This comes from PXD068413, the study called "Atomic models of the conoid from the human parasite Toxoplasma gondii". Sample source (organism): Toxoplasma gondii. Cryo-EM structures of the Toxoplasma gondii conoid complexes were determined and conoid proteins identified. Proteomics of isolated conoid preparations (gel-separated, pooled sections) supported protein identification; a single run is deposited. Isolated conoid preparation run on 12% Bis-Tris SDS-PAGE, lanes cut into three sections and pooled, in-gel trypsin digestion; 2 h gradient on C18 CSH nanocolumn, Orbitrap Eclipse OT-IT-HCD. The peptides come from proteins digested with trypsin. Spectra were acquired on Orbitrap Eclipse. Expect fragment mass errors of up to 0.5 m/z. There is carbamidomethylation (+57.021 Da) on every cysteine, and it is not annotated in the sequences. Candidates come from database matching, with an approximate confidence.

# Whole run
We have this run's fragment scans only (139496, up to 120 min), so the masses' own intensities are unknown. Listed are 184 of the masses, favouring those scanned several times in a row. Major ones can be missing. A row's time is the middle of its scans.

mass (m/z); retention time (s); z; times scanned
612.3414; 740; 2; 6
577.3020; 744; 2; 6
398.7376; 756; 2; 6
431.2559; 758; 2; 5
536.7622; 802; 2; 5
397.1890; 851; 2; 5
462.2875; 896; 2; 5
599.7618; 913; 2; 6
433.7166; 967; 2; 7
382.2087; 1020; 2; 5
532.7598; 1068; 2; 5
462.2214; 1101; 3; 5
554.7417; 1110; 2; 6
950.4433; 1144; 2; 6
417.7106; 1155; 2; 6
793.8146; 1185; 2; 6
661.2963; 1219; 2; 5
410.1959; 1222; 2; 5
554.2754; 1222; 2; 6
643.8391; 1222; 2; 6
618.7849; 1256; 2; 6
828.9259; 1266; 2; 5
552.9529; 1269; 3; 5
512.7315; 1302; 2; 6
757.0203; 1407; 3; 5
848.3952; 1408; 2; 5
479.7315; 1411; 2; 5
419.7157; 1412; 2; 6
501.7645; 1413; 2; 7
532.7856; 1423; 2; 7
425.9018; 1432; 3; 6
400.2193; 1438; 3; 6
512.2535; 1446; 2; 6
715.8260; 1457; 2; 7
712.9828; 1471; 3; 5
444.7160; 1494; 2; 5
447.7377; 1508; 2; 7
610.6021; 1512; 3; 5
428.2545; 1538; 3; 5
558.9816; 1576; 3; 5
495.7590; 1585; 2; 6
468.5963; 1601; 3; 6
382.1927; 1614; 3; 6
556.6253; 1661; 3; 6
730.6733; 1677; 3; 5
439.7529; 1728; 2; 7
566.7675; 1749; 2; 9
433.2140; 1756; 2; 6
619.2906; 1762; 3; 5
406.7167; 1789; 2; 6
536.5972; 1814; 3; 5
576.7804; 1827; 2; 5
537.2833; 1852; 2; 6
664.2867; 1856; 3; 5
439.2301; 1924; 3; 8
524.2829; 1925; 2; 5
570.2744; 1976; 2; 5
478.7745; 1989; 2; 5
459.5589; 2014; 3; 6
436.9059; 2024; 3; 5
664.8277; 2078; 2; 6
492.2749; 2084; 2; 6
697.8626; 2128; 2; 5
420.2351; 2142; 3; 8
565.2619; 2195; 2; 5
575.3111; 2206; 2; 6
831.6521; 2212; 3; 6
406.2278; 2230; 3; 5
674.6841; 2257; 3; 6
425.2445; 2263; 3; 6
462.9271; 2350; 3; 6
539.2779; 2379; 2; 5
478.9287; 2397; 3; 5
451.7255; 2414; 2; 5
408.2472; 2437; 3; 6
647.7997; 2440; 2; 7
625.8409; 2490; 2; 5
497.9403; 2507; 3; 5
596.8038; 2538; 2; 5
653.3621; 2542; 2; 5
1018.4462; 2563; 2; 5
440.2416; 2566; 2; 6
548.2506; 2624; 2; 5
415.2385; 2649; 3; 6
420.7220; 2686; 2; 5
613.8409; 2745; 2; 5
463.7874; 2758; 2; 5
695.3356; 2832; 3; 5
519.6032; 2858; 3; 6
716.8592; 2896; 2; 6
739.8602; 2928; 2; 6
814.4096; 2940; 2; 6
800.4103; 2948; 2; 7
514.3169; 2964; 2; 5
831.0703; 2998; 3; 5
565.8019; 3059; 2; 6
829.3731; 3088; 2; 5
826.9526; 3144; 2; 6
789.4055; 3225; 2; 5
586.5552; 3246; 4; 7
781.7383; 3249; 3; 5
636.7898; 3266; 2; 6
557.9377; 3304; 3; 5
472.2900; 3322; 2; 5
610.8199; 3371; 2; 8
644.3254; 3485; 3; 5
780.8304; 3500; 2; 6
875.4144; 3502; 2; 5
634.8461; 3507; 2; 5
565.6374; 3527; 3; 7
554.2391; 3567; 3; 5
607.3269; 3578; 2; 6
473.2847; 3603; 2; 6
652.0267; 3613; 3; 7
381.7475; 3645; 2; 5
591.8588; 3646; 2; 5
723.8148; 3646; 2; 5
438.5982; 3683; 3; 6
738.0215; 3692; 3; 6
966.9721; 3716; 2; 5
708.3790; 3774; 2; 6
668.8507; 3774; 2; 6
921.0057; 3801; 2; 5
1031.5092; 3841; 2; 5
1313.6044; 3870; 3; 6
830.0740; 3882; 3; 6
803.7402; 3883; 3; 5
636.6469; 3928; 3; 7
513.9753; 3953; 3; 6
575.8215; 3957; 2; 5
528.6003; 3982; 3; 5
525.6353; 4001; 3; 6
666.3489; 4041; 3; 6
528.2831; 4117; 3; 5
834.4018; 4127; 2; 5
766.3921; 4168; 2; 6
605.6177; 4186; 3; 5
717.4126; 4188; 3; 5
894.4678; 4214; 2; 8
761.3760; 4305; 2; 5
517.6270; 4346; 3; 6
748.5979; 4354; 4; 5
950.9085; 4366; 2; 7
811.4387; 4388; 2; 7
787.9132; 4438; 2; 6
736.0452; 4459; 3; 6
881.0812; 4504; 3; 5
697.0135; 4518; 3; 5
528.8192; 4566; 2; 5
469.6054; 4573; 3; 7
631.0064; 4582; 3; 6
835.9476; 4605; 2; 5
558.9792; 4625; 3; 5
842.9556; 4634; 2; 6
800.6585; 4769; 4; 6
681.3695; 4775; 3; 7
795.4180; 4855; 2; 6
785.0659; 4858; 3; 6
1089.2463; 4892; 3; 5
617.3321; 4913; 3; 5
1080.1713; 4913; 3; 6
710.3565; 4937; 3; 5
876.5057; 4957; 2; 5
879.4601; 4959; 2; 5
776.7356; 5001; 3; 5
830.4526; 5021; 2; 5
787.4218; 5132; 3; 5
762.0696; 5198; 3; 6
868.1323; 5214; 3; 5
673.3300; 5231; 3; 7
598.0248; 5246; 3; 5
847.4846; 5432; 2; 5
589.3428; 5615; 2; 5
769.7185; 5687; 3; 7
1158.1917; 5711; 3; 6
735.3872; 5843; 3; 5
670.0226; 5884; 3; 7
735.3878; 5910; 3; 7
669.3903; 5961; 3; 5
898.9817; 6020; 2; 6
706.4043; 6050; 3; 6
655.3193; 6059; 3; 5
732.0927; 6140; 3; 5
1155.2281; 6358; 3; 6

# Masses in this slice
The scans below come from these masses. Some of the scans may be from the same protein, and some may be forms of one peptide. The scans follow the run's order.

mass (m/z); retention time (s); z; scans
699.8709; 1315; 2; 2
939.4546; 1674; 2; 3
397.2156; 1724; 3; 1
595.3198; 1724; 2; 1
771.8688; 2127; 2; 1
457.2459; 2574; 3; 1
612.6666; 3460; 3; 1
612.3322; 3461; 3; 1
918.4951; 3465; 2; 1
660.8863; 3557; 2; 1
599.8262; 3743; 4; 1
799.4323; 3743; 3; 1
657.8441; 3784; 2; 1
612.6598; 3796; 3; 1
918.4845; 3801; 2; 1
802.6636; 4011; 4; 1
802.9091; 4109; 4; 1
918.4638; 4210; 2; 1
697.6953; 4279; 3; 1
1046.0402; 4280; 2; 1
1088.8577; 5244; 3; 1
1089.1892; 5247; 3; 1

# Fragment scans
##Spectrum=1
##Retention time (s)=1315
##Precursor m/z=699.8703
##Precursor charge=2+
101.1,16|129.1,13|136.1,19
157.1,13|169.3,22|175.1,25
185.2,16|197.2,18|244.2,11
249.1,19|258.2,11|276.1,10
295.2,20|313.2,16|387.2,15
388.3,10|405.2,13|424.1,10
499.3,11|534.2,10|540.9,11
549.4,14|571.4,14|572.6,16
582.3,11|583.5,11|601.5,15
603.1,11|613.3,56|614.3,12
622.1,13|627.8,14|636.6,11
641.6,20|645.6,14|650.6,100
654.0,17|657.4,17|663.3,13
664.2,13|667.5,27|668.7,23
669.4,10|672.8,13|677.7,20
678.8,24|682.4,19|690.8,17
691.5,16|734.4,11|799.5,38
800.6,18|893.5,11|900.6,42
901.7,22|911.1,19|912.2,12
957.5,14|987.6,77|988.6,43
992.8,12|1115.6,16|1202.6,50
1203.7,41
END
Matched peaks: [(650.6, "y12(2+)"), (987.6, "y9"), (613.3, "y5"), (1202.6, "y11"), (988.6, "y9 M+1"), (900.6, "y8"), (1203.7, "y11 M+1"), (799.5, "y7"), (175.1, "y1"), (901.7, "y8 M+1"), (169.3, "a2"), (682.4, "y6-H2O or b7-NH3"), (800.6, "y7 M+1"), (197.2, "b2"), (690.8, "p-H2O(2+)"), (1115.6, "y10"), (157.1, "y1-H2O"), (614.3, "y5 M+1"), (499.3, "b5"), (582.3, "b6-H2O")]
Peptide: VPSQSTVSPQNVR
Estimated probability: 99%

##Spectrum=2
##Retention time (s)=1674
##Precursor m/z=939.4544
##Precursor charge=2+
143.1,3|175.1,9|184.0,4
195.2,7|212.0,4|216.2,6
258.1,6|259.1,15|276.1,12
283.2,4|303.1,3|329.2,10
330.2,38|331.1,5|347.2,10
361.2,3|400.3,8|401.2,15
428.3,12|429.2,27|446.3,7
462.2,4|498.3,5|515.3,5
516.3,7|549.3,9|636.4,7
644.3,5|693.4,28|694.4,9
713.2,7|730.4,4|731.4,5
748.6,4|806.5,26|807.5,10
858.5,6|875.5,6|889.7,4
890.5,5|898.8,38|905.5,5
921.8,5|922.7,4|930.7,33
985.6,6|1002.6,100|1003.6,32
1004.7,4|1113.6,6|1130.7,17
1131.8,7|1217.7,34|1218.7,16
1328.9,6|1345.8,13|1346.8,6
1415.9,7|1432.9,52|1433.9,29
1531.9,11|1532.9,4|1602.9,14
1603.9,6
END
Matched peaks: [(1002.6, "y10"), (1432.9, "y14"), (330.2, "b3-NH3"), (1217.7, "y12"), (930.7, "p-H2O(2+)"), (1003.6, "y10 M+1"), (1433.9, "y14 M+1"), (693.4, "y7"), (429.2, "b4-NH3"), (806.5, "y8"), (1130.7, "y11"), (1218.7, "y12 M+1"), (259.1, "b2-NH3"), (1602.9, "y16"), (1345.8, "y13"), (276.1, "b2"), (428.3, "b4-H2O"), (1531.9, "y15"), (347.2, "b3"), (329.2, "b3-H2O"), (807.5, "y8 M+1"), (175.1, "y1"), (694.4, "y7 M+1"), (549.3, "y5"), (516.3, "b5-NH3"), (636.4, "y6"), (446.3, "b4"), (1131.8, "y11 M+1"), (1415.9, "y14-NH3"), (1603.9, "y16 M+1"), (985.6, "y10-NH3"), (1346.8, "y13 M+1"), (875.5, "y17(2+)"), (258.1, "b2-H2O"), (1113.6, "y11-NH3"), (858.5, "b8-H2O"), (905.5, "y9"), (731.4, "b7-NH3"), (515.3, "b5-H2O"), (644.3, "b6-NH3"), (730.4, "b7-H2O"), (462.2, "y4"), (1532.9, "y15 M+1"), (361.2, "y3")]
Peptide: QM(+15.99)AVSQSQPVLGSSTGER
Estimated probability: 99%

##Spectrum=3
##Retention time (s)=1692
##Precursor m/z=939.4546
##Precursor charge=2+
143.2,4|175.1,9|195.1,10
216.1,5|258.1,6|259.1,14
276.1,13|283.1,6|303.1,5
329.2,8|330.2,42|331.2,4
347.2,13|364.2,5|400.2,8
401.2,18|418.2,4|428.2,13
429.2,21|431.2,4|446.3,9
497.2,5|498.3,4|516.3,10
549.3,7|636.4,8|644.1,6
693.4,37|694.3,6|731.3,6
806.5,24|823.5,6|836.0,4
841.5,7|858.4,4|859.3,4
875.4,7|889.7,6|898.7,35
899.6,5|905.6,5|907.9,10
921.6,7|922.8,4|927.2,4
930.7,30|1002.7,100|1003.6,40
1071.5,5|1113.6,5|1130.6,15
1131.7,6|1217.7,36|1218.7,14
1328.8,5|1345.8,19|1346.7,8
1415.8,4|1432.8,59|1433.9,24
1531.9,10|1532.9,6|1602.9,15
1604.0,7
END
Same precursor as scan 2 and at about the same time. Recurring here: that scan's y10, y11, y12, y13, y14, y15, y16 and y17(2+).
Matched peaks: [(1002.7, "y10"), (1432.8, "y14"), (330.2, "b3-NH3"), (1003.6, "y10 M+1"), (693.4, "y7"), (1217.7, "y12"), (930.7, "p-H2O(2+)"), (1433.9, "y14 M+1"), (806.5, "y8"), (429.2, "b4-NH3"), (1345.8, "y13"), (1602.9, "y16"), (1130.6, "y11"), (1218.7, "y12 M+1"), (259.1, "b2-NH3"), (276.1, "b2"), (347.2, "b3"), (428.2, "b4-H2O"), (516.3, "b5-NH3"), (1531.9, "y15"), (175.1, "y1"), (446.3, "b4"), (636.4, "y6"), (1346.7, "y13 M+1"), (329.2, "b3-H2O"), (1604.0, "y16 M+1"), (549.3, "y5"), (875.4, "y17(2+)"), (1532.9, "y15 M+1"), (694.3, "y7 M+1"), (1131.7, "y11 M+1"), (258.1, "b2-H2O"), (731.3, "b7-NH3"), (1328.8, "y13-NH3"), (905.6, "y9"), (1113.6, "y11-NH3"), (858.4, "b8-H2O"), (1415.8, "y14-NH3"), (418.2, "a4")]
Peptide: QM(+15.99)AVSQSQPVLGSSTGER
Estimated probability: 99%

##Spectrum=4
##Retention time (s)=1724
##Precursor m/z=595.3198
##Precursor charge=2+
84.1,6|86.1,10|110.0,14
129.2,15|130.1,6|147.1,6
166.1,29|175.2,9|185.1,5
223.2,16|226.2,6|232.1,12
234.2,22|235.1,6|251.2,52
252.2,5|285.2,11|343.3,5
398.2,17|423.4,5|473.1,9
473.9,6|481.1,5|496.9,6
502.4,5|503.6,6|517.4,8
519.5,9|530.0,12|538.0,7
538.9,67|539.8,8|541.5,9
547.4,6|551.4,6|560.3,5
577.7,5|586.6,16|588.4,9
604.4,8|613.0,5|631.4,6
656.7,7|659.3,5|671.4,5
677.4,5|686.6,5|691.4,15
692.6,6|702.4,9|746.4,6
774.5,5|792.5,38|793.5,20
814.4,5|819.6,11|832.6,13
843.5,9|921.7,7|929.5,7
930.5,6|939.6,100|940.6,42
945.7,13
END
Matched peaks: [(939.6, "y9"), (538.9, "y10(2+)"), (251.2, "b2"), (940.6, "y9 M+1"), (792.5, "y8"), (234.2, "b2-NH3"), (793.5, "y8 M+1"), (398.2, "b3"), (586.6, "p-H2O(2+)"), (223.2, "a2"), (691.4, "y7"), (110.0, "immonium H"), (530.0, "y10-H2O(2+)"), (175.2, "y1"), (843.5, "b8"), (702.4, "a7"), (604.4, "y6"), (517.4, "y5"), (692.6, "y7 M+1"), (774.5, "y8-H2O")]
Peptide: IHFTSSGIATR
Estimated probability: 99%

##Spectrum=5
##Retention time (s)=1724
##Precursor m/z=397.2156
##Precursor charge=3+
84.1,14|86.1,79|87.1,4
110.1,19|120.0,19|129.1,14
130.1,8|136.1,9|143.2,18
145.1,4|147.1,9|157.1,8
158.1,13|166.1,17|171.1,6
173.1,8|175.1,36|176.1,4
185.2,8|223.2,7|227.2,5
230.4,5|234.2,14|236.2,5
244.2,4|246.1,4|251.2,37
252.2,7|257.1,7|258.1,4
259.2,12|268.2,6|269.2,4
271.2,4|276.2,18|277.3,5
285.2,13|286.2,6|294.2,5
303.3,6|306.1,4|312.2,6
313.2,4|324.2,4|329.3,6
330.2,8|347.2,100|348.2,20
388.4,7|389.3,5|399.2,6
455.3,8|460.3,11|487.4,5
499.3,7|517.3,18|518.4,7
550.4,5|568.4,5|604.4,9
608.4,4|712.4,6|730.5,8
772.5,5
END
The same neutral mass as scan 4, at another charge and at about the same time. Shared peaks include that scan's b2, y1, y5 and y6.
Matched peaks: [(347.2, "y3"), (86.1, "immonium L/I"), (251.2, "b2"), (175.1, "y1"), (110.1, "immonium H"), (120.0, "immonium F"), (517.3, "y5"), (276.2, "y2"), (158.1, "y1-NH3"), (259.2, "y5(2+) or y2-NH3"), (460.3, "y4"), (604.4, "y6"), (157.1, "y1-H2O"), (330.2, "y3-NH3"), (730.5, "b7"), (518.4, "y5 M+1"), (223.2, "a2"), (712.4, "b7-H2O"), (329.3, "y3-H2O")]
Peptide: IHFTSSGIATR
Estimated probability: 99%

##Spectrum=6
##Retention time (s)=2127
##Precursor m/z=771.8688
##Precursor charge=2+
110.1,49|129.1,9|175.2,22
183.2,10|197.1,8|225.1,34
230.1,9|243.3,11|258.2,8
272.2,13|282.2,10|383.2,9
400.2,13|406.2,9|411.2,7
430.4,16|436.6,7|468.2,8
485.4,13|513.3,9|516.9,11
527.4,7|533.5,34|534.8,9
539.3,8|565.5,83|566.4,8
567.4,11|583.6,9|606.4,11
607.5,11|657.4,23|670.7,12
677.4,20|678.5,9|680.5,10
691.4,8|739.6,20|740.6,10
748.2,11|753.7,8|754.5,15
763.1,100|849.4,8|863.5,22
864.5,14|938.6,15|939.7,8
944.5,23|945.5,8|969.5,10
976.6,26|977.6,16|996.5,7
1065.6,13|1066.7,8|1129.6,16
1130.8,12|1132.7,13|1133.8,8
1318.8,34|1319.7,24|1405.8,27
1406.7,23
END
Matched peaks: [(763.1, "p-H2O(2+)"), (1318.8, "y13"), (225.1, "b2"), (1405.8, "y14"), (976.6, "y9"), (1319.7, "y13 M+1"), (1406.7, "y14 M+1"), (175.2, "y1"), (863.5, "y8"), (677.4, "y7"), (977.6, "y9 M+1"), (864.5, "y8 M+1"), (1132.7, "y11"), (567.4, "b6"), (606.4, "y6"), (680.5, "b7"), (282.2, "b3"), (383.2, "a4"), (678.5, "y7 M+1"), (406.2, "y4"), (197.1, "a2"), (539.3, "a6"), (1133.8, "y11 M+1"), (468.2, "b5"), (411.2, "b4")]
Peptide: HSGEGVLWAAESGSR
Estimated probability: 99%

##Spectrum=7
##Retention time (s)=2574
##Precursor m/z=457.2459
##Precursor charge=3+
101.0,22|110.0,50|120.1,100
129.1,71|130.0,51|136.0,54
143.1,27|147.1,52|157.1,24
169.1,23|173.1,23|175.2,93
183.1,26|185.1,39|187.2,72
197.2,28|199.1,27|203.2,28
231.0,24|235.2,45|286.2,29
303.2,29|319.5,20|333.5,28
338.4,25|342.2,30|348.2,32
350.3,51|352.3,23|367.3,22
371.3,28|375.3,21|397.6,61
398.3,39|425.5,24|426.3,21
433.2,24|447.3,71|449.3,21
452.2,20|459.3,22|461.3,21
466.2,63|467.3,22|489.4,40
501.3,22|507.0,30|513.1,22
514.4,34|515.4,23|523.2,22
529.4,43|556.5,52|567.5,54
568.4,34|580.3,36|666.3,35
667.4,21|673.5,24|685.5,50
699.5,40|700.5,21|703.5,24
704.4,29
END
Matched peaks: [(175.2, "y1"), (466.2, "y3"), (136.0, "immonium Y"), (110.0, "immonium H"), (580.3, "y4"), (348.2, "b3 or y5(2+)"), (303.2, "y2"), (286.2, "y2-NH3"), (338.4, "b6(2+)"), (157.1, "y1-H2O"), (467.3, "y3 M+1"), (461.3, "b4")]
Peptide: LPHLLTDNYQR
Estimated probability: 99%

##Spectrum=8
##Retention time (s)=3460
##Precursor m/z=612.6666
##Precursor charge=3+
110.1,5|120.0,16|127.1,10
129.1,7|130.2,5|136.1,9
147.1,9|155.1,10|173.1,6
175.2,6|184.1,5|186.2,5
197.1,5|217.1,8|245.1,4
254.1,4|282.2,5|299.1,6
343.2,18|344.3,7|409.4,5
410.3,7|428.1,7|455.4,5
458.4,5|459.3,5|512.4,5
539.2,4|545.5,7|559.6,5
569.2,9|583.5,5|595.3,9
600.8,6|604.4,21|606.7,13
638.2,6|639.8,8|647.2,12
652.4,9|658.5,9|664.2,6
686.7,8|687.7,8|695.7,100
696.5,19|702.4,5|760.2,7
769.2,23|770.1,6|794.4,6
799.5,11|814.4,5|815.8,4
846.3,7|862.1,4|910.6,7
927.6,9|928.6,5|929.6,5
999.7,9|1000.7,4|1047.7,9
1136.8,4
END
Matched peaks: [(695.7, "y14(2+)"), (769.2, "y15(2+)"), (343.2, "y3"), (120.0, "immonium F"), (606.7, "p-H2O(3+)"), (647.2, "y13(2+)"), (127.1, "b2-H2O"), (569.2, "y11(2+)"), (147.1, "y1"), (999.7, "y10"), (658.5, "y6"), (639.8, "b14(2+)"), (846.3, "y17(2+)"), (129.1, "y1-H2O"), (299.1, "b4"), (184.1, "b3-H2O"), (110.1, "immonium H"), (814.4, "y8"), (1136.8, "y11"), (1000.7, "y10 M+1")]
Peptide: GSGPFPGVHANGVTTLPVK with an M+1 precursor
Estimated probability: 99%

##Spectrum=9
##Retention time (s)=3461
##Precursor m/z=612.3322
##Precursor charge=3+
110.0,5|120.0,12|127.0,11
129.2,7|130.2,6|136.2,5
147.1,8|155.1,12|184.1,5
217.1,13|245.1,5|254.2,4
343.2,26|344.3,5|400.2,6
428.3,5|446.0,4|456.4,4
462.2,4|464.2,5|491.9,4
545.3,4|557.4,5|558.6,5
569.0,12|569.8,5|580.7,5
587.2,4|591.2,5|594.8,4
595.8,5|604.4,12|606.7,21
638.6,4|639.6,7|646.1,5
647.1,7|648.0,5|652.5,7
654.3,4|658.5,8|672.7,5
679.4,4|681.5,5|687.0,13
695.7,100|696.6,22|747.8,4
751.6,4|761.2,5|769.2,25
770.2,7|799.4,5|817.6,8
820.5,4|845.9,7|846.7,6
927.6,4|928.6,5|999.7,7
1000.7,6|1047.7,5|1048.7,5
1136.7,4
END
Matched peaks: [(695.7, "y14(2+)"), (343.2, "y3"), (769.2, "y15(2+)"), (606.7, "p-H2O(3+)"), (569.0, "y11(2+)"), (120.0, "immonium F"), (127.0, "b2-H2O"), (658.5, "y6"), (147.1, "y1"), (817.6, "y16(2+)"), (999.7, "y10"), (129.2, "y1-H2O"), (647.1, "y13(2+)"), (1000.7, "y10 M+1"), (184.1, "b3-H2O"), (428.3, "b5-H2O"), (557.4, "y5"), (928.6, "y9"), (110.0, "immonium H"), (1136.7, "y11"), (456.4, "y4")]
Peptide: GSGPFPGVHANGVTTLPVK
Estimated probability: 99%

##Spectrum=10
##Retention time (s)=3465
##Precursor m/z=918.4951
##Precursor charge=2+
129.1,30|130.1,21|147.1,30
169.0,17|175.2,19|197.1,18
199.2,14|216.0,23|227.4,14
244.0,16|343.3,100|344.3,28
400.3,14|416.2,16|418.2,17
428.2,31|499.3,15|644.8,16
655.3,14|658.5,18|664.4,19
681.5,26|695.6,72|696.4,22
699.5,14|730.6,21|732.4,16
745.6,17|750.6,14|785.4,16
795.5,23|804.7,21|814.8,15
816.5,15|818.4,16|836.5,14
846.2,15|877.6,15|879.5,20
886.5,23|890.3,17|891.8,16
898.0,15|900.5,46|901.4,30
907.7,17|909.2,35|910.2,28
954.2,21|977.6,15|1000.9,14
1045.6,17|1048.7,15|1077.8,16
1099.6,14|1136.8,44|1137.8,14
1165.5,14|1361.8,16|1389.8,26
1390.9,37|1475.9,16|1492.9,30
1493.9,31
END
Matched peaks: [(343.3, "y3"), (695.6, "y14(2+)"), (1136.8, "y11"), (909.2, "p-H2O(2+)"), (1493.9, "b16 M+1"), (428.2, "b5-H2O"), (1492.9, "b16"), (147.1, "y1"), (129.1, "y1-H2O"), (1389.8, "y14"), (795.5, "b17(2+)"), (658.5, "y6"), (418.2, "a5"), (1361.8, "b15-H2O"), (1475.9, "b16-NH3"), (818.4, "b9-H2O"), (846.2, "y17(2+)"), (699.5, "b8"), (1137.8, "y11 M+1"), (836.5, "b9")]
Peptide: GSGPFPGVHANGVTTLPVK with an M+1 precursor
Estimated probability: 95%

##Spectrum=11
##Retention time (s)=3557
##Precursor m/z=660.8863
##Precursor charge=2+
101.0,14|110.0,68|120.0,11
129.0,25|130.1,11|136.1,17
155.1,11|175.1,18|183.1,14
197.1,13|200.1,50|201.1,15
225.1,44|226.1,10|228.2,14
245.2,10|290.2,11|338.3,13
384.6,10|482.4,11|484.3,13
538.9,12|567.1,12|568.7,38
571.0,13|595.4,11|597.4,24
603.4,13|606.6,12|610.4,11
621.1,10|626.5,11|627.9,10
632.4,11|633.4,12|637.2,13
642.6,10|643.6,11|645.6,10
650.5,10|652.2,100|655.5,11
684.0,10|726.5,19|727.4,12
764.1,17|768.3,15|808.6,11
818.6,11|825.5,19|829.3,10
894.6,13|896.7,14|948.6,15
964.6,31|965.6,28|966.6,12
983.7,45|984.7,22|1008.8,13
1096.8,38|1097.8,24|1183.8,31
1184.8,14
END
Matched peaks: [(652.2, "p-H2O(2+)"), (983.7, "y9"), (225.1, "b2"), (1096.8, "y10"), (1183.8, "y11"), (1097.8, "y10 M+1"), (597.4, "y5"), (984.7, "y9 M+1"), (726.5, "y6"), (825.5, "y7"), (175.1, "y1"), (1184.8, "y11 M+1"), (896.7, "y8"), (484.3, "y4"), (197.1, "a2"), (338.3, "b3"), (595.4, "b6")]
Peptide: HSISAVELPVLR
Estimated probability: 99%

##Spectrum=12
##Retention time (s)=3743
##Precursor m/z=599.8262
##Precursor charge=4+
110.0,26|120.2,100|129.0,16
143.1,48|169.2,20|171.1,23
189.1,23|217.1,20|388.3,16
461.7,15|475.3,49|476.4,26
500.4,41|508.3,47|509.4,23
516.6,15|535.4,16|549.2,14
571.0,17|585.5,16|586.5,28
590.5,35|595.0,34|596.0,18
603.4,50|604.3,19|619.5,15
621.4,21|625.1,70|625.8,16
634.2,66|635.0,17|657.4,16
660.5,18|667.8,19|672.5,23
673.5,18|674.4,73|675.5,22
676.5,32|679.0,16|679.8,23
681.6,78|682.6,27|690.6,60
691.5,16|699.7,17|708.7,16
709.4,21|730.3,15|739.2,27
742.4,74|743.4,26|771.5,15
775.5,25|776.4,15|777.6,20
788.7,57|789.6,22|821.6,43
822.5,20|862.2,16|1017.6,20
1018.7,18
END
Matched peaks: [(120.2, "immonium F"), (681.6, "b13-H2O(2+)"), (674.4, "y6"), (625.1, "b12-H2O(2+)"), (634.2, "b12(2+)"), (690.6, "b13(2+)"), (788.7, "b15(2+)"), (603.4, "y5"), (475.3, "y4"), (821.6, "y7"), (590.5, "b11(2+)"), (739.2, "b14(2+)"), (110.0, "immonium H"), (189.1, "a2"), (675.5, "y6 M+1"), (822.5, "y7 M+1"), (1017.6, "y9"), (217.1, "b2"), (604.3, "y5 M+1"), (862.2, "b16(2+)"), (388.3, "y3"), (657.4, "y6-NH3")]
Peptide: SEESAVKPTLHSIPVFAQSQLK
Estimated probability: 90%

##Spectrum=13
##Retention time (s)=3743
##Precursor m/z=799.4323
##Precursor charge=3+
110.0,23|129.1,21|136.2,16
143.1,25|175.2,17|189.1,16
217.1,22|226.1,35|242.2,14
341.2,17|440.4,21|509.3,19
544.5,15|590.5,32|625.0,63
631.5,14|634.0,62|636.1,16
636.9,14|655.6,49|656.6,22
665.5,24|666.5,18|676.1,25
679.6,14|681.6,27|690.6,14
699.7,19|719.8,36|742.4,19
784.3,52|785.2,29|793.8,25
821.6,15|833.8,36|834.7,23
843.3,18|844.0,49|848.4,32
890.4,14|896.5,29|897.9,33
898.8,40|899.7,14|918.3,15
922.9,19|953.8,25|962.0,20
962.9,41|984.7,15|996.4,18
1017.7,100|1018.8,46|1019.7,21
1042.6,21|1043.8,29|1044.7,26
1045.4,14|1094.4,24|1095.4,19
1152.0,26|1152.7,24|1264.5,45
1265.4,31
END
The same neutral mass as scan 12, at another charge and at about the same time. The peaks in common include that scan's b2, b11(2+), b12(2+), b13(2+), y7 and y9.
Matched peaks: [(1017.7, "y9"), (625.0, "b12-H2O(2+)"), (634.0, "b12(2+)"), (655.6, "y18(3+)"), (1018.8, "y9 M+1"), (833.8, "y15(2+)"), (897.9, "y16(2+) or b17(2+)"), (590.5, "b11(2+)"), (681.6, "b13-H2O(2+)"), (793.8, "p-H2O(3+)"), (110.0, "immonium H"), (217.1, "b2"), (129.1, "y1-H2O"), (1042.6, "b10"), (962.0, "b18(2+)"), (509.3, "y9(2+)"), (189.1, "a2"), (821.6, "y7"), (690.6, "b13(2+)"), (242.2, "y2-H2O")]
Peptide: SEESAVKPTLHSIPVFAQSQLK
Estimated probability: 90%

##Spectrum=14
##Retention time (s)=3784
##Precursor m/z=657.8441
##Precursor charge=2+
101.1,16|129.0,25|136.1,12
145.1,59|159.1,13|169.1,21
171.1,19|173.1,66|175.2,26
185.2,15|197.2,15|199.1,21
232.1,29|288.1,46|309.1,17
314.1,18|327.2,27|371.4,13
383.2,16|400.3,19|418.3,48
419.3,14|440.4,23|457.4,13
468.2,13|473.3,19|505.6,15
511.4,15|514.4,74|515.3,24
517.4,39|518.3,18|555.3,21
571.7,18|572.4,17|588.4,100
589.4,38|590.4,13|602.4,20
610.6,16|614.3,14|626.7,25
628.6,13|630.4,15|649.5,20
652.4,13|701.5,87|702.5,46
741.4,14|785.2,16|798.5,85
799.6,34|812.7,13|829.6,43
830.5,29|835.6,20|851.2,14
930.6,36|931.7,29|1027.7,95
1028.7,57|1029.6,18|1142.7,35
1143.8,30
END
Matched peaks: [(588.4, "y5"), (1027.7, "y9"), (701.5, "y6"), (798.5, "b8"), (514.4, "y9(2+)"), (173.1, "b2"), (145.1, "a2"), (1028.7, "y9 M+1"), (418.3, "y3"), (288.1, "b3"), (702.5, "y6 M+1"), (829.6, "y7"), (517.4, "y4"), (589.4, "y5 M+1"), (930.6, "y8"), (1142.7, "y10"), (799.6, "b8 M+1"), (1143.8, "y10 M+1"), (232.1, "y2"), (175.2, "y1"), (400.3, "y3-H2O"), (518.3, "y4 M+1"), (614.3, "b6"), (419.3, "y3 M+1"), (159.1, "immonium W"), (468.2, "b5-H2O")]
Peptide: TADPTQLAVWGR
Estimated probability: 99%

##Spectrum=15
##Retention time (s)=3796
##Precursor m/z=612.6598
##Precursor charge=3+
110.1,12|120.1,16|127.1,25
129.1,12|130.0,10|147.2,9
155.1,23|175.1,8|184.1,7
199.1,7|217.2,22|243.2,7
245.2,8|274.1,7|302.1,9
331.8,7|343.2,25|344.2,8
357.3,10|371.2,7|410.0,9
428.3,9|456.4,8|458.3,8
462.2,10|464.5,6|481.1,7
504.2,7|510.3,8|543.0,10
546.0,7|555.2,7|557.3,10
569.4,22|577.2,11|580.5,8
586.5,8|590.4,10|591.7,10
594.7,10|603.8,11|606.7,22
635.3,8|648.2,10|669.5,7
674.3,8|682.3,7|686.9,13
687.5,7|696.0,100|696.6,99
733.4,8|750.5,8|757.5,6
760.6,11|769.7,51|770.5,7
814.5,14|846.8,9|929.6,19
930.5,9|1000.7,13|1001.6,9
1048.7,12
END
Relative to scan 9, the neutral mass is about 0.98 Da heavier. The peaks in common include scan 9's y1, y3, y4, y5, y11(2+), y14(2+) and y15(2+).
Matched peaks: [(696.0, "y14(2+)"), (769.7, "y15(2+)"), (127.1, "b2-H2O"), (343.2, "y3"), (569.4, "y11(2+)"), (606.7, "p-H2O(3+)"), (929.6, "y9"), (120.1, "immonium F"), (814.5, "y8"), (1000.7, "y10"), (686.9, "y14-H2O(2+)"), (110.1, "immonium H"), (129.1, "y1-H2O"), (760.6, "y15-H2O(2+)"), (557.3, "y5"), (147.2, "y1"), (1001.6, "y10 M+1"), (846.8, "y17(2+)"), (930.5, "y9 M+1"), (428.3, "b5-H2O"), (456.4, "y4"), (184.1, "b3-H2O"), (757.5, "y7")]
Peptide: GSGPFPGVHAN(+0.98)GVTTLPVK
Estimated probability: 99%

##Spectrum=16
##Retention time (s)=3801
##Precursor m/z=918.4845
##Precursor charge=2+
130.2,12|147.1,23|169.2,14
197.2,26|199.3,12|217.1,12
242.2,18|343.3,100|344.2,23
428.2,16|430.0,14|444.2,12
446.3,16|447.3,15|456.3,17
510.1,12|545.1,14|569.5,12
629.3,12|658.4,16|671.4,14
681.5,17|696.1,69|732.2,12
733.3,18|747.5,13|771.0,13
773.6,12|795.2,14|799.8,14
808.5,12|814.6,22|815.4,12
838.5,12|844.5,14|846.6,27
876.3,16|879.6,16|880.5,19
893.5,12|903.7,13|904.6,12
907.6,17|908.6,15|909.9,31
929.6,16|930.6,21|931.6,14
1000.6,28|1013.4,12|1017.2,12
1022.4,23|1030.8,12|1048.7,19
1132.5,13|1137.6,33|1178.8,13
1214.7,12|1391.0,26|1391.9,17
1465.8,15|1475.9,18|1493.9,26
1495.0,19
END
Same neutral mass as scan 15, at another charge and at about the same time. Shared peaks include scan 15's y3, y4, y8, y9, y10, y11(2+), y14(2+) and y17(2+).
Matched peaks: [(343.3, "y3"), (696.1, "y14(2+)"), (1137.6, "y11"), (909.9, "p-H2O(2+)"), (1000.6, "y10"), (846.6, "y17(2+)"), (1391.0, "y14"), (1493.9, "b16"), (1022.4, "b11"), (147.1, "y1"), (814.6, "y8"), (1495.0, "b16 M+1"), (1475.9, "b16-H2O"), (907.6, "b10"), (456.3, "y4"), (1391.9, "y14 M+1"), (446.3, "b5"), (929.6, "y9"), (428.2, "b5-H2O"), (658.4, "y6"), (671.4, "a8"), (130.2, "y1-NH3"), (569.5, "y11(2+)"), (815.4, "y8 M+1")]
Peptide: GSGPFPGVHAN(+0.98)GVTTLPVK
Estimated probability: 98%

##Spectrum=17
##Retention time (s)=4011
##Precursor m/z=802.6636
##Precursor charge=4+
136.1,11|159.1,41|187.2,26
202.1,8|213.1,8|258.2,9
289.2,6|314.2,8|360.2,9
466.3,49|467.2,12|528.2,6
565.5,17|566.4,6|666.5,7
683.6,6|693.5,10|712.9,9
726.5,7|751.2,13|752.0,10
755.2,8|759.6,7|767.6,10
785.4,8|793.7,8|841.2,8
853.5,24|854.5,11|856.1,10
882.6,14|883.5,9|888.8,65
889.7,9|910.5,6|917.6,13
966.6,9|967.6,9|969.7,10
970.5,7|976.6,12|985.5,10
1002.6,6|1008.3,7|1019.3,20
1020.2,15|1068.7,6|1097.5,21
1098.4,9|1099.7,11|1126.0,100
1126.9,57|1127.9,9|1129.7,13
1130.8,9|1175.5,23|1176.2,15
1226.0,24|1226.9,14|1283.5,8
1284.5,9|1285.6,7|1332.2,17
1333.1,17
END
Matched peaks: [(1126.0, "y21(2+)"), (466.3, "y4"), (159.1, "a2"), (187.2, "b2"), (1226.0, "y23(2+)"), (853.5, "y7"), (1175.5, "y22(2+)"), (1097.5, "y20(2+)"), (1019.3, "y18(2+)"), (1332.2, "y25(2+)"), (565.5, "y5 or y9(2+)"), (751.2, "y21(3+)"), (1129.7, "y9"), (467.2, "y4 M+1"), (136.1, "immonium Y"), (854.5, "y7 M+1"), (693.5, "y6"), (969.7, "y17(2+)"), (856.1, "y15(2+) or y24(3+)"), (1130.8, "y9 M+1"), (712.9, "y19(3+)"), (966.6, "y8"), (258.2, "b3"), (1283.5, "y24(2+)"), (1008.3, "y29(3+)"), (528.2, "b6-H2O"), (1068.7, "y19(2+)")]
Peptide: SVASNSPDTVGGVVARPTLNGVYLCQVPHGR
Estimated probability: 99%

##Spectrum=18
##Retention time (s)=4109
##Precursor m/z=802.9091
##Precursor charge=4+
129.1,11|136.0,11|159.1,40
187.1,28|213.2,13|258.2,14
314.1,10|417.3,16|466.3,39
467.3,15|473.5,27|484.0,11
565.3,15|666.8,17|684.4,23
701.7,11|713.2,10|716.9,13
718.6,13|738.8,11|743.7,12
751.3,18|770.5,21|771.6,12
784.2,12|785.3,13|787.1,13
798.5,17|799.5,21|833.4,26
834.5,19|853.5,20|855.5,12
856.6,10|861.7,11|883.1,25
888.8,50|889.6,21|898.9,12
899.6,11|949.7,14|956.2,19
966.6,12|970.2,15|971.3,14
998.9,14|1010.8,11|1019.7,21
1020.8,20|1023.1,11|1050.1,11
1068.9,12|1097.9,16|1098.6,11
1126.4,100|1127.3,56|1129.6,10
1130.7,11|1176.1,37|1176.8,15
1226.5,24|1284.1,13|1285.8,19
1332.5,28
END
Compared with scan 17, the neutral mass is about 0.98 Da heavier. The peaks in common include that scan's y8, y9, y18(2+), y20(2+), y21(2+), y21(3+), y23(2+) and y25(2+).
Matched peaks: [(1126.4, "y21(2+)"), (888.8, "y25(3+)"), (159.1, "a2"), (466.3, "y4"), (1176.1, "y22(2+)"), (1332.5, "y25(2+)"), (187.1, "b2"), (1226.5, "y23(2+)"), (1019.7, "y18(2+)"), (853.5, "y7"), (1285.8, "y11"), (751.3, "y21(3+)"), (1097.9, "y20(2+)"), (565.3, "y5"), (970.2, "y17(2+)"), (467.3, "y4 M+1"), (258.2, "b3"), (1284.1, "y24(2+)"), (966.6, "y8"), (484.0, "y8(2+)"), (136.0, "immonium Y"), (1129.6, "y9")]
Peptide: SVASNSPDTVGGVVARPTLN(+0.98)GVYLCQVPHGR
Estimated probability: 90%

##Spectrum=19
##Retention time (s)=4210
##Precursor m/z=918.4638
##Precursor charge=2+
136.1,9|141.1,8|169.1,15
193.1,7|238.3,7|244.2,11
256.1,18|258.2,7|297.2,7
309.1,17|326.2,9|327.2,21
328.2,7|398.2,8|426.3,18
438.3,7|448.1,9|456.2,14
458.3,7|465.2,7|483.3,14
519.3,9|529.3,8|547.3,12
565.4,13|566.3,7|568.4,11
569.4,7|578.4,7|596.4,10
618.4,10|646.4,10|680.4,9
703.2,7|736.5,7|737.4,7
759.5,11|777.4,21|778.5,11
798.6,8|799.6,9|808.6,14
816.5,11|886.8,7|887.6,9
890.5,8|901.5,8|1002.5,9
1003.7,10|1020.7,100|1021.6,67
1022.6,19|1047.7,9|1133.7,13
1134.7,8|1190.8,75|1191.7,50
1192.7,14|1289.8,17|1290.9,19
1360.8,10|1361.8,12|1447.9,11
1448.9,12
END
Matched peaks: [(1020.7, "y10"), (1190.8, "y12"), (1021.6, "y10 M+1"), (1191.7, "y12 M+1"), (1289.8, "y13"), (808.6, "y17(2+)"), (565.4, "y5"), (1133.7, "y11"), (547.3, "b6"), (1448.9, "y15 M+1"), (244.2, "y2"), (816.5, "b9"), (1447.9, "y15"), (646.4, "b7"), (1360.8, "y14"), (618.4, "a7"), (1003.7, "y10-NH3"), (680.4, "y6"), (136.1, "immonium Y"), (519.3, "a6"), (1134.7, "y11 M+1"), (798.6, "b9-H2O"), (529.3, "b6-H2O"), (458.3, "b5-H2O"), (193.1, "a2")]
Peptide: GYPASAVGLPTAADSSFPK
Estimated probability: 99%

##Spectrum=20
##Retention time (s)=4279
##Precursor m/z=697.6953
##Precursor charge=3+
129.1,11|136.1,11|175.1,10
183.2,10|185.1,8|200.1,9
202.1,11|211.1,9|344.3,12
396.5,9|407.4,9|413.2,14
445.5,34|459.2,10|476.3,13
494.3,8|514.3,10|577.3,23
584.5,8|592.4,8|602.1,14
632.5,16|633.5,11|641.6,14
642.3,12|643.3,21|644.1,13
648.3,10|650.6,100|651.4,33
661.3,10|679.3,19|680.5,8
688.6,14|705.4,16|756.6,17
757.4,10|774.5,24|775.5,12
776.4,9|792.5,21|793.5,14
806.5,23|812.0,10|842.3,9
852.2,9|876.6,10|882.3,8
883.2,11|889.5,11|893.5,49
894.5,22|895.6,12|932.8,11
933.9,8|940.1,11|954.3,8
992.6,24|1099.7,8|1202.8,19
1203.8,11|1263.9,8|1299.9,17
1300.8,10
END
Matched peaks: [(650.6, "y12(2+)"), (893.5, "y8"), (445.5, "b10(2+)"), (992.6, "y9"), (774.5, "b9-H2O"), (577.3, "y5"), (806.5, "y7"), (894.5, "y8 M+1"), (792.5, "b9"), (679.3, "b8"), (1202.8, "y11"), (1299.9, "y12"), (705.4, "y6"), (413.2, "b6-H2O"), (602.1, "y11(2+)"), (793.5, "b9 M+1"), (476.3, "y4"), (344.3, "y3-H2O"), (775.5, "b9-H2O M+1"), (202.1, "b3"), (889.5, "b10"), (1203.8, "y11 M+1"), (661.3, "b8-H2O"), (1300.8, "y12 M+1"), (514.3, "b7-H2O"), (1099.7, "b12")]
Peptide: SGGAGTTFLPPLVSTQTNQSK
Estimated probability: 99%

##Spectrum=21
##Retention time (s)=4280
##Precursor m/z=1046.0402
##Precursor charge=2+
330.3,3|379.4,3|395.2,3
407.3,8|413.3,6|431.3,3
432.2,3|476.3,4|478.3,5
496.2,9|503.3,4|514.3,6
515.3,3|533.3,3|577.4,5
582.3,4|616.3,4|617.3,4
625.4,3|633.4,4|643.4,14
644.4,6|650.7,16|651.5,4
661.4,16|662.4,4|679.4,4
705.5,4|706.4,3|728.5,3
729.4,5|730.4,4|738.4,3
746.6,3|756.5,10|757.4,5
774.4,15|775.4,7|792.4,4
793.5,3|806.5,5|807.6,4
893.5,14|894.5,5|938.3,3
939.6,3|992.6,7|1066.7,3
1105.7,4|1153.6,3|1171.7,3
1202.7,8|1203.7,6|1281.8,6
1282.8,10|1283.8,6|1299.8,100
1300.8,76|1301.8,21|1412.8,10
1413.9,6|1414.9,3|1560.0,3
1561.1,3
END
Same neutral mass as scan 20, at another charge and at about the same time. Shared peaks include that scan's y5, y6, y7, y8, y9, y11, y12 and y12(2+).
Matched peaks: [(1299.8, "y12"), (1300.8, "y12 M+1"), (650.7, "y12(2+)"), (661.4, "b8-H2O"), (774.4, "b9-H2O"), (893.5, "y8"), (1412.8, "y13"), (1282.8, "y12-NH3"), (1202.7, "y11"), (992.6, "y9"), (1281.8, "y12-H2O"), (514.3, "b7-H2O"), (1283.8, "y12-NH3 M+1"), (1203.7, "y11 M+1"), (413.3, "b6-H2O"), (1413.9, "y13 M+1"), (577.4, "y5"), (894.5, "y8 M+1"), (806.5, "y7"), (792.4, "b9"), (679.4, "b8"), (705.5, "y6"), (476.3, "y4"), (1105.7, "y10"), (431.3, "b6"), (1560.0, "y14"), (1561.1, "y14 M+1"), (330.3, "b5")]
Peptide: SGGAGTTFLPPLVSTQTNQSK
Estimated probability: 99%

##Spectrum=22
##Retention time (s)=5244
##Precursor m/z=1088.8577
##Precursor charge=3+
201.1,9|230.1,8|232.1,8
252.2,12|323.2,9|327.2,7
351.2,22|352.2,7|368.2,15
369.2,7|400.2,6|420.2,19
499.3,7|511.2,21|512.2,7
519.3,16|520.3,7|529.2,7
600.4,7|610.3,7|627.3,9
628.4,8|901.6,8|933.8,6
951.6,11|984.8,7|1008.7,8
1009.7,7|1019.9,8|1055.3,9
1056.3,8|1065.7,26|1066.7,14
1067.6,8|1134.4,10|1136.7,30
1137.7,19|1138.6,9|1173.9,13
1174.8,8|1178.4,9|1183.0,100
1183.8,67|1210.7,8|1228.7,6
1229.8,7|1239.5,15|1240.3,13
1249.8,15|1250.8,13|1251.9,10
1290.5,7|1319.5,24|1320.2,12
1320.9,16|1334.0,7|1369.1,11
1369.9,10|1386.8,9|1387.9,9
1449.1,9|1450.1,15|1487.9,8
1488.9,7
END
Matched peaks: [(1183.0, "y24(2+)"), (1136.7, "y12"), (1065.7, "y11"), (1319.5, "y26(2+)"), (351.2, "b4-H2O"), (511.2, "b5-H2O"), (1137.7, "y12 M+1"), (1249.8, "y13"), (1239.5, "y25(2+)"), (1066.7, "y11 M+1"), (1250.8, "y13 M+1"), (1173.9, "y24-H2O(2+)"), (951.6, "y9"), (1369.1, "y27(2+)"), (1134.4, "y23(2+)"), (1449.1, "y28(2+)"), (1055.3, "y21(2+)"), (1386.8, "y14"), (1487.9, "y15"), (1019.9, "y20(2+)"), (901.6, "b8"), (512.2, "b5-H2O M+1"), (610.3, "b6-H2O"), (1488.9, "y15 M+1"), (352.2, "b4-H2O M+1"), (600.4, "a6"), (529.2, "b5")]
Peptide: EPAACVCLPSAAATYSQTHLAGGPFASGLGFR
Estimated probability: 99%

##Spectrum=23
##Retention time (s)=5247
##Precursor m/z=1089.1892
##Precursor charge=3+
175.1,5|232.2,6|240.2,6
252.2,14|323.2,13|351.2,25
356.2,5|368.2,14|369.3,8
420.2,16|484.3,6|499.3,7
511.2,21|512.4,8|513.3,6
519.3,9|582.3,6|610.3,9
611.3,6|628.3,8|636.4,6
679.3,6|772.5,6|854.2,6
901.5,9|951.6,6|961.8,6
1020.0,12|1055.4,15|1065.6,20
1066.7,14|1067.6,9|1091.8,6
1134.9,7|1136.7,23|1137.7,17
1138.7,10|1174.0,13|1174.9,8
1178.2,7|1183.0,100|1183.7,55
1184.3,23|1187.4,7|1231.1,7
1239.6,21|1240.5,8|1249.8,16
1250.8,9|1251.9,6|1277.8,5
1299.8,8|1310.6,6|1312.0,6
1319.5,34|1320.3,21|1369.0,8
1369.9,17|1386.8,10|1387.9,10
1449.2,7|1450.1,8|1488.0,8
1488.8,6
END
Compared with scan 22, this peptide measures about 0.99 Da heavier. Shared peaks include scan 22's y14, y15, y20(2+), y23(2+), y24(2+), y25(2+), y26(2+) and y28(2+).
Matched peaks: [(1183.0, "y24(2+)"), (1319.5, "y26(2+)"), (351.2, "b4-H2O"), (1136.7, "y12"), (511.2, "b5-H2O"), (1239.6, "y25(2+)"), (1065.6, "y11 or b20(2+)"), (1137.7, "y12 M+1"), (1249.8, "y13"), (1020.0, "y20(2+)"), (1386.8, "y14"), (901.5, "b8"), (610.3, "b6-H2O"), (1250.8, "y13 M+1"), (1488.0, "y15"), (1369.0, "y27(2+) or y14-H2O"), (512.4, "b5-H2O M+1"), (628.3, "b6"), (1449.2, "y28(2+)"), (1134.9, "y23(2+)"), (951.6, "y9"), (636.4, "y6"), (1488.8, "y15 M+1"), (175.1, "y1")]
Peptide: EPAACVCLPSAAATYSQ(+0.98)THLAGGPFASGLGFR
Estimated probability: 80%
Alternatives: anything else 20%

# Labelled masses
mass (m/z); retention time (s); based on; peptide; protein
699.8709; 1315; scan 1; VPSQSTVSPQNVR; Uncharacterized protein (A0A125YMU5)
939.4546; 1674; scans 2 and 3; QM(+15.99)AVSQSQPVLGSSTGER; Uncharacterized protein (A0A125YMU5)
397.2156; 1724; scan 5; IHFTSSGIATR; Uncharacterized protein (A0A125YMU5)
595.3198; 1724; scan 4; IHFTSSGIATR; Uncharacterized protein (A0A125YMU5)
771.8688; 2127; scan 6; HSGEGVLWAAESGSR; Uncharacterized protein (A0A125YMU5)
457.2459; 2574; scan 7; LPHLLTDNYQR; Uncharacterized protein (A0A125YMU5)
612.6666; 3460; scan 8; GSGPFPGVHANGVTTLPVK with an M+1 precursor; Uncharacterized protein (A0A125YMU5)
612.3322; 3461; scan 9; GSGPFPGVHANGVTTLPVK; Uncharacterized protein (A0A125YMU5)
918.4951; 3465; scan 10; GSGPFPGVHANGVTTLPVK with an M+1 precursor; Uncharacterized protein (A0A125YMU5)
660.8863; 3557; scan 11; HSISAVELPVLR; Uncharacterized protein (A0A125YMU5)
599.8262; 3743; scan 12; SEESAVKPTLHSIPVFAQSQLK; Uncharacterized protein (A0A125YMU5)
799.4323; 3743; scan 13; SEESAVKPTLHSIPVFAQSQLK; Uncharacterized protein (A0A125YMU5)
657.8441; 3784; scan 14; TADPTQLAVWGR; Uncharacterized protein (A0A125YMU5)
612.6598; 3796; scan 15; GSGPFPGVHAN(+0.98)GVTTLPVK; Uncharacterized protein (A0A125YMU5)
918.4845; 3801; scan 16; GSGPFPGVHAN(+0.98)GVTTLPVK; Uncharacterized protein (A0A125YMU5)
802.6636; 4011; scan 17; SVASNSPDTVGGVVARPTLNGVYLCQVPHGR; Uncharacterized protein (A0A125YMU5)
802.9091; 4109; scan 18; SVASNSPDTVGGVVARPTLN(+0.98)GVYLCQVPHGR; Uncharacterized protein (A0A125YMU5)
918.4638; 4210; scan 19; GYPASAVGLPTAADSSFPK; Uncharacterized protein (A0A125YMU5)
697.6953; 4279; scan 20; SGGAGTTFLPPLVSTQTNQSK; Uncharacterized protein (A0A125YMU5)
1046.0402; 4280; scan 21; SGGAGTTFLPPLVSTQTNQSK; Uncharacterized protein (A0A125YMU5)
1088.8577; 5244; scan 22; EPAACVCLPSAAATYSQTHLAGGPFASGLGFR; Uncharacterized protein (A0A125YMU5)
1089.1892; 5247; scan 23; EPAACVCLPSAAATYSQ(+0.98)THLAGGPFASGLGFR (uncertain); Uncharacterized protein (A0A125YMU5), if the peptide is right

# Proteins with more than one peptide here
- Scans 1, 2, 3, 4, 5, 6, 7, 8, 9, 10, 11, 12, 13, 14, 15, 16, 17, 18, 19, 20, 21 and 22: 13 peptides of Uncharacterized protein (TGME49_292950, A0A125YMU5). These scans cover residues 1106-1124, 1145-1162, 1185-1205, 1239-1250, 1277-1298, 1309-1370, 1394-1408, 1444-1465, 1628-1659 and 1690-1702 of its 1979 residues. Scan 23 may belong here too.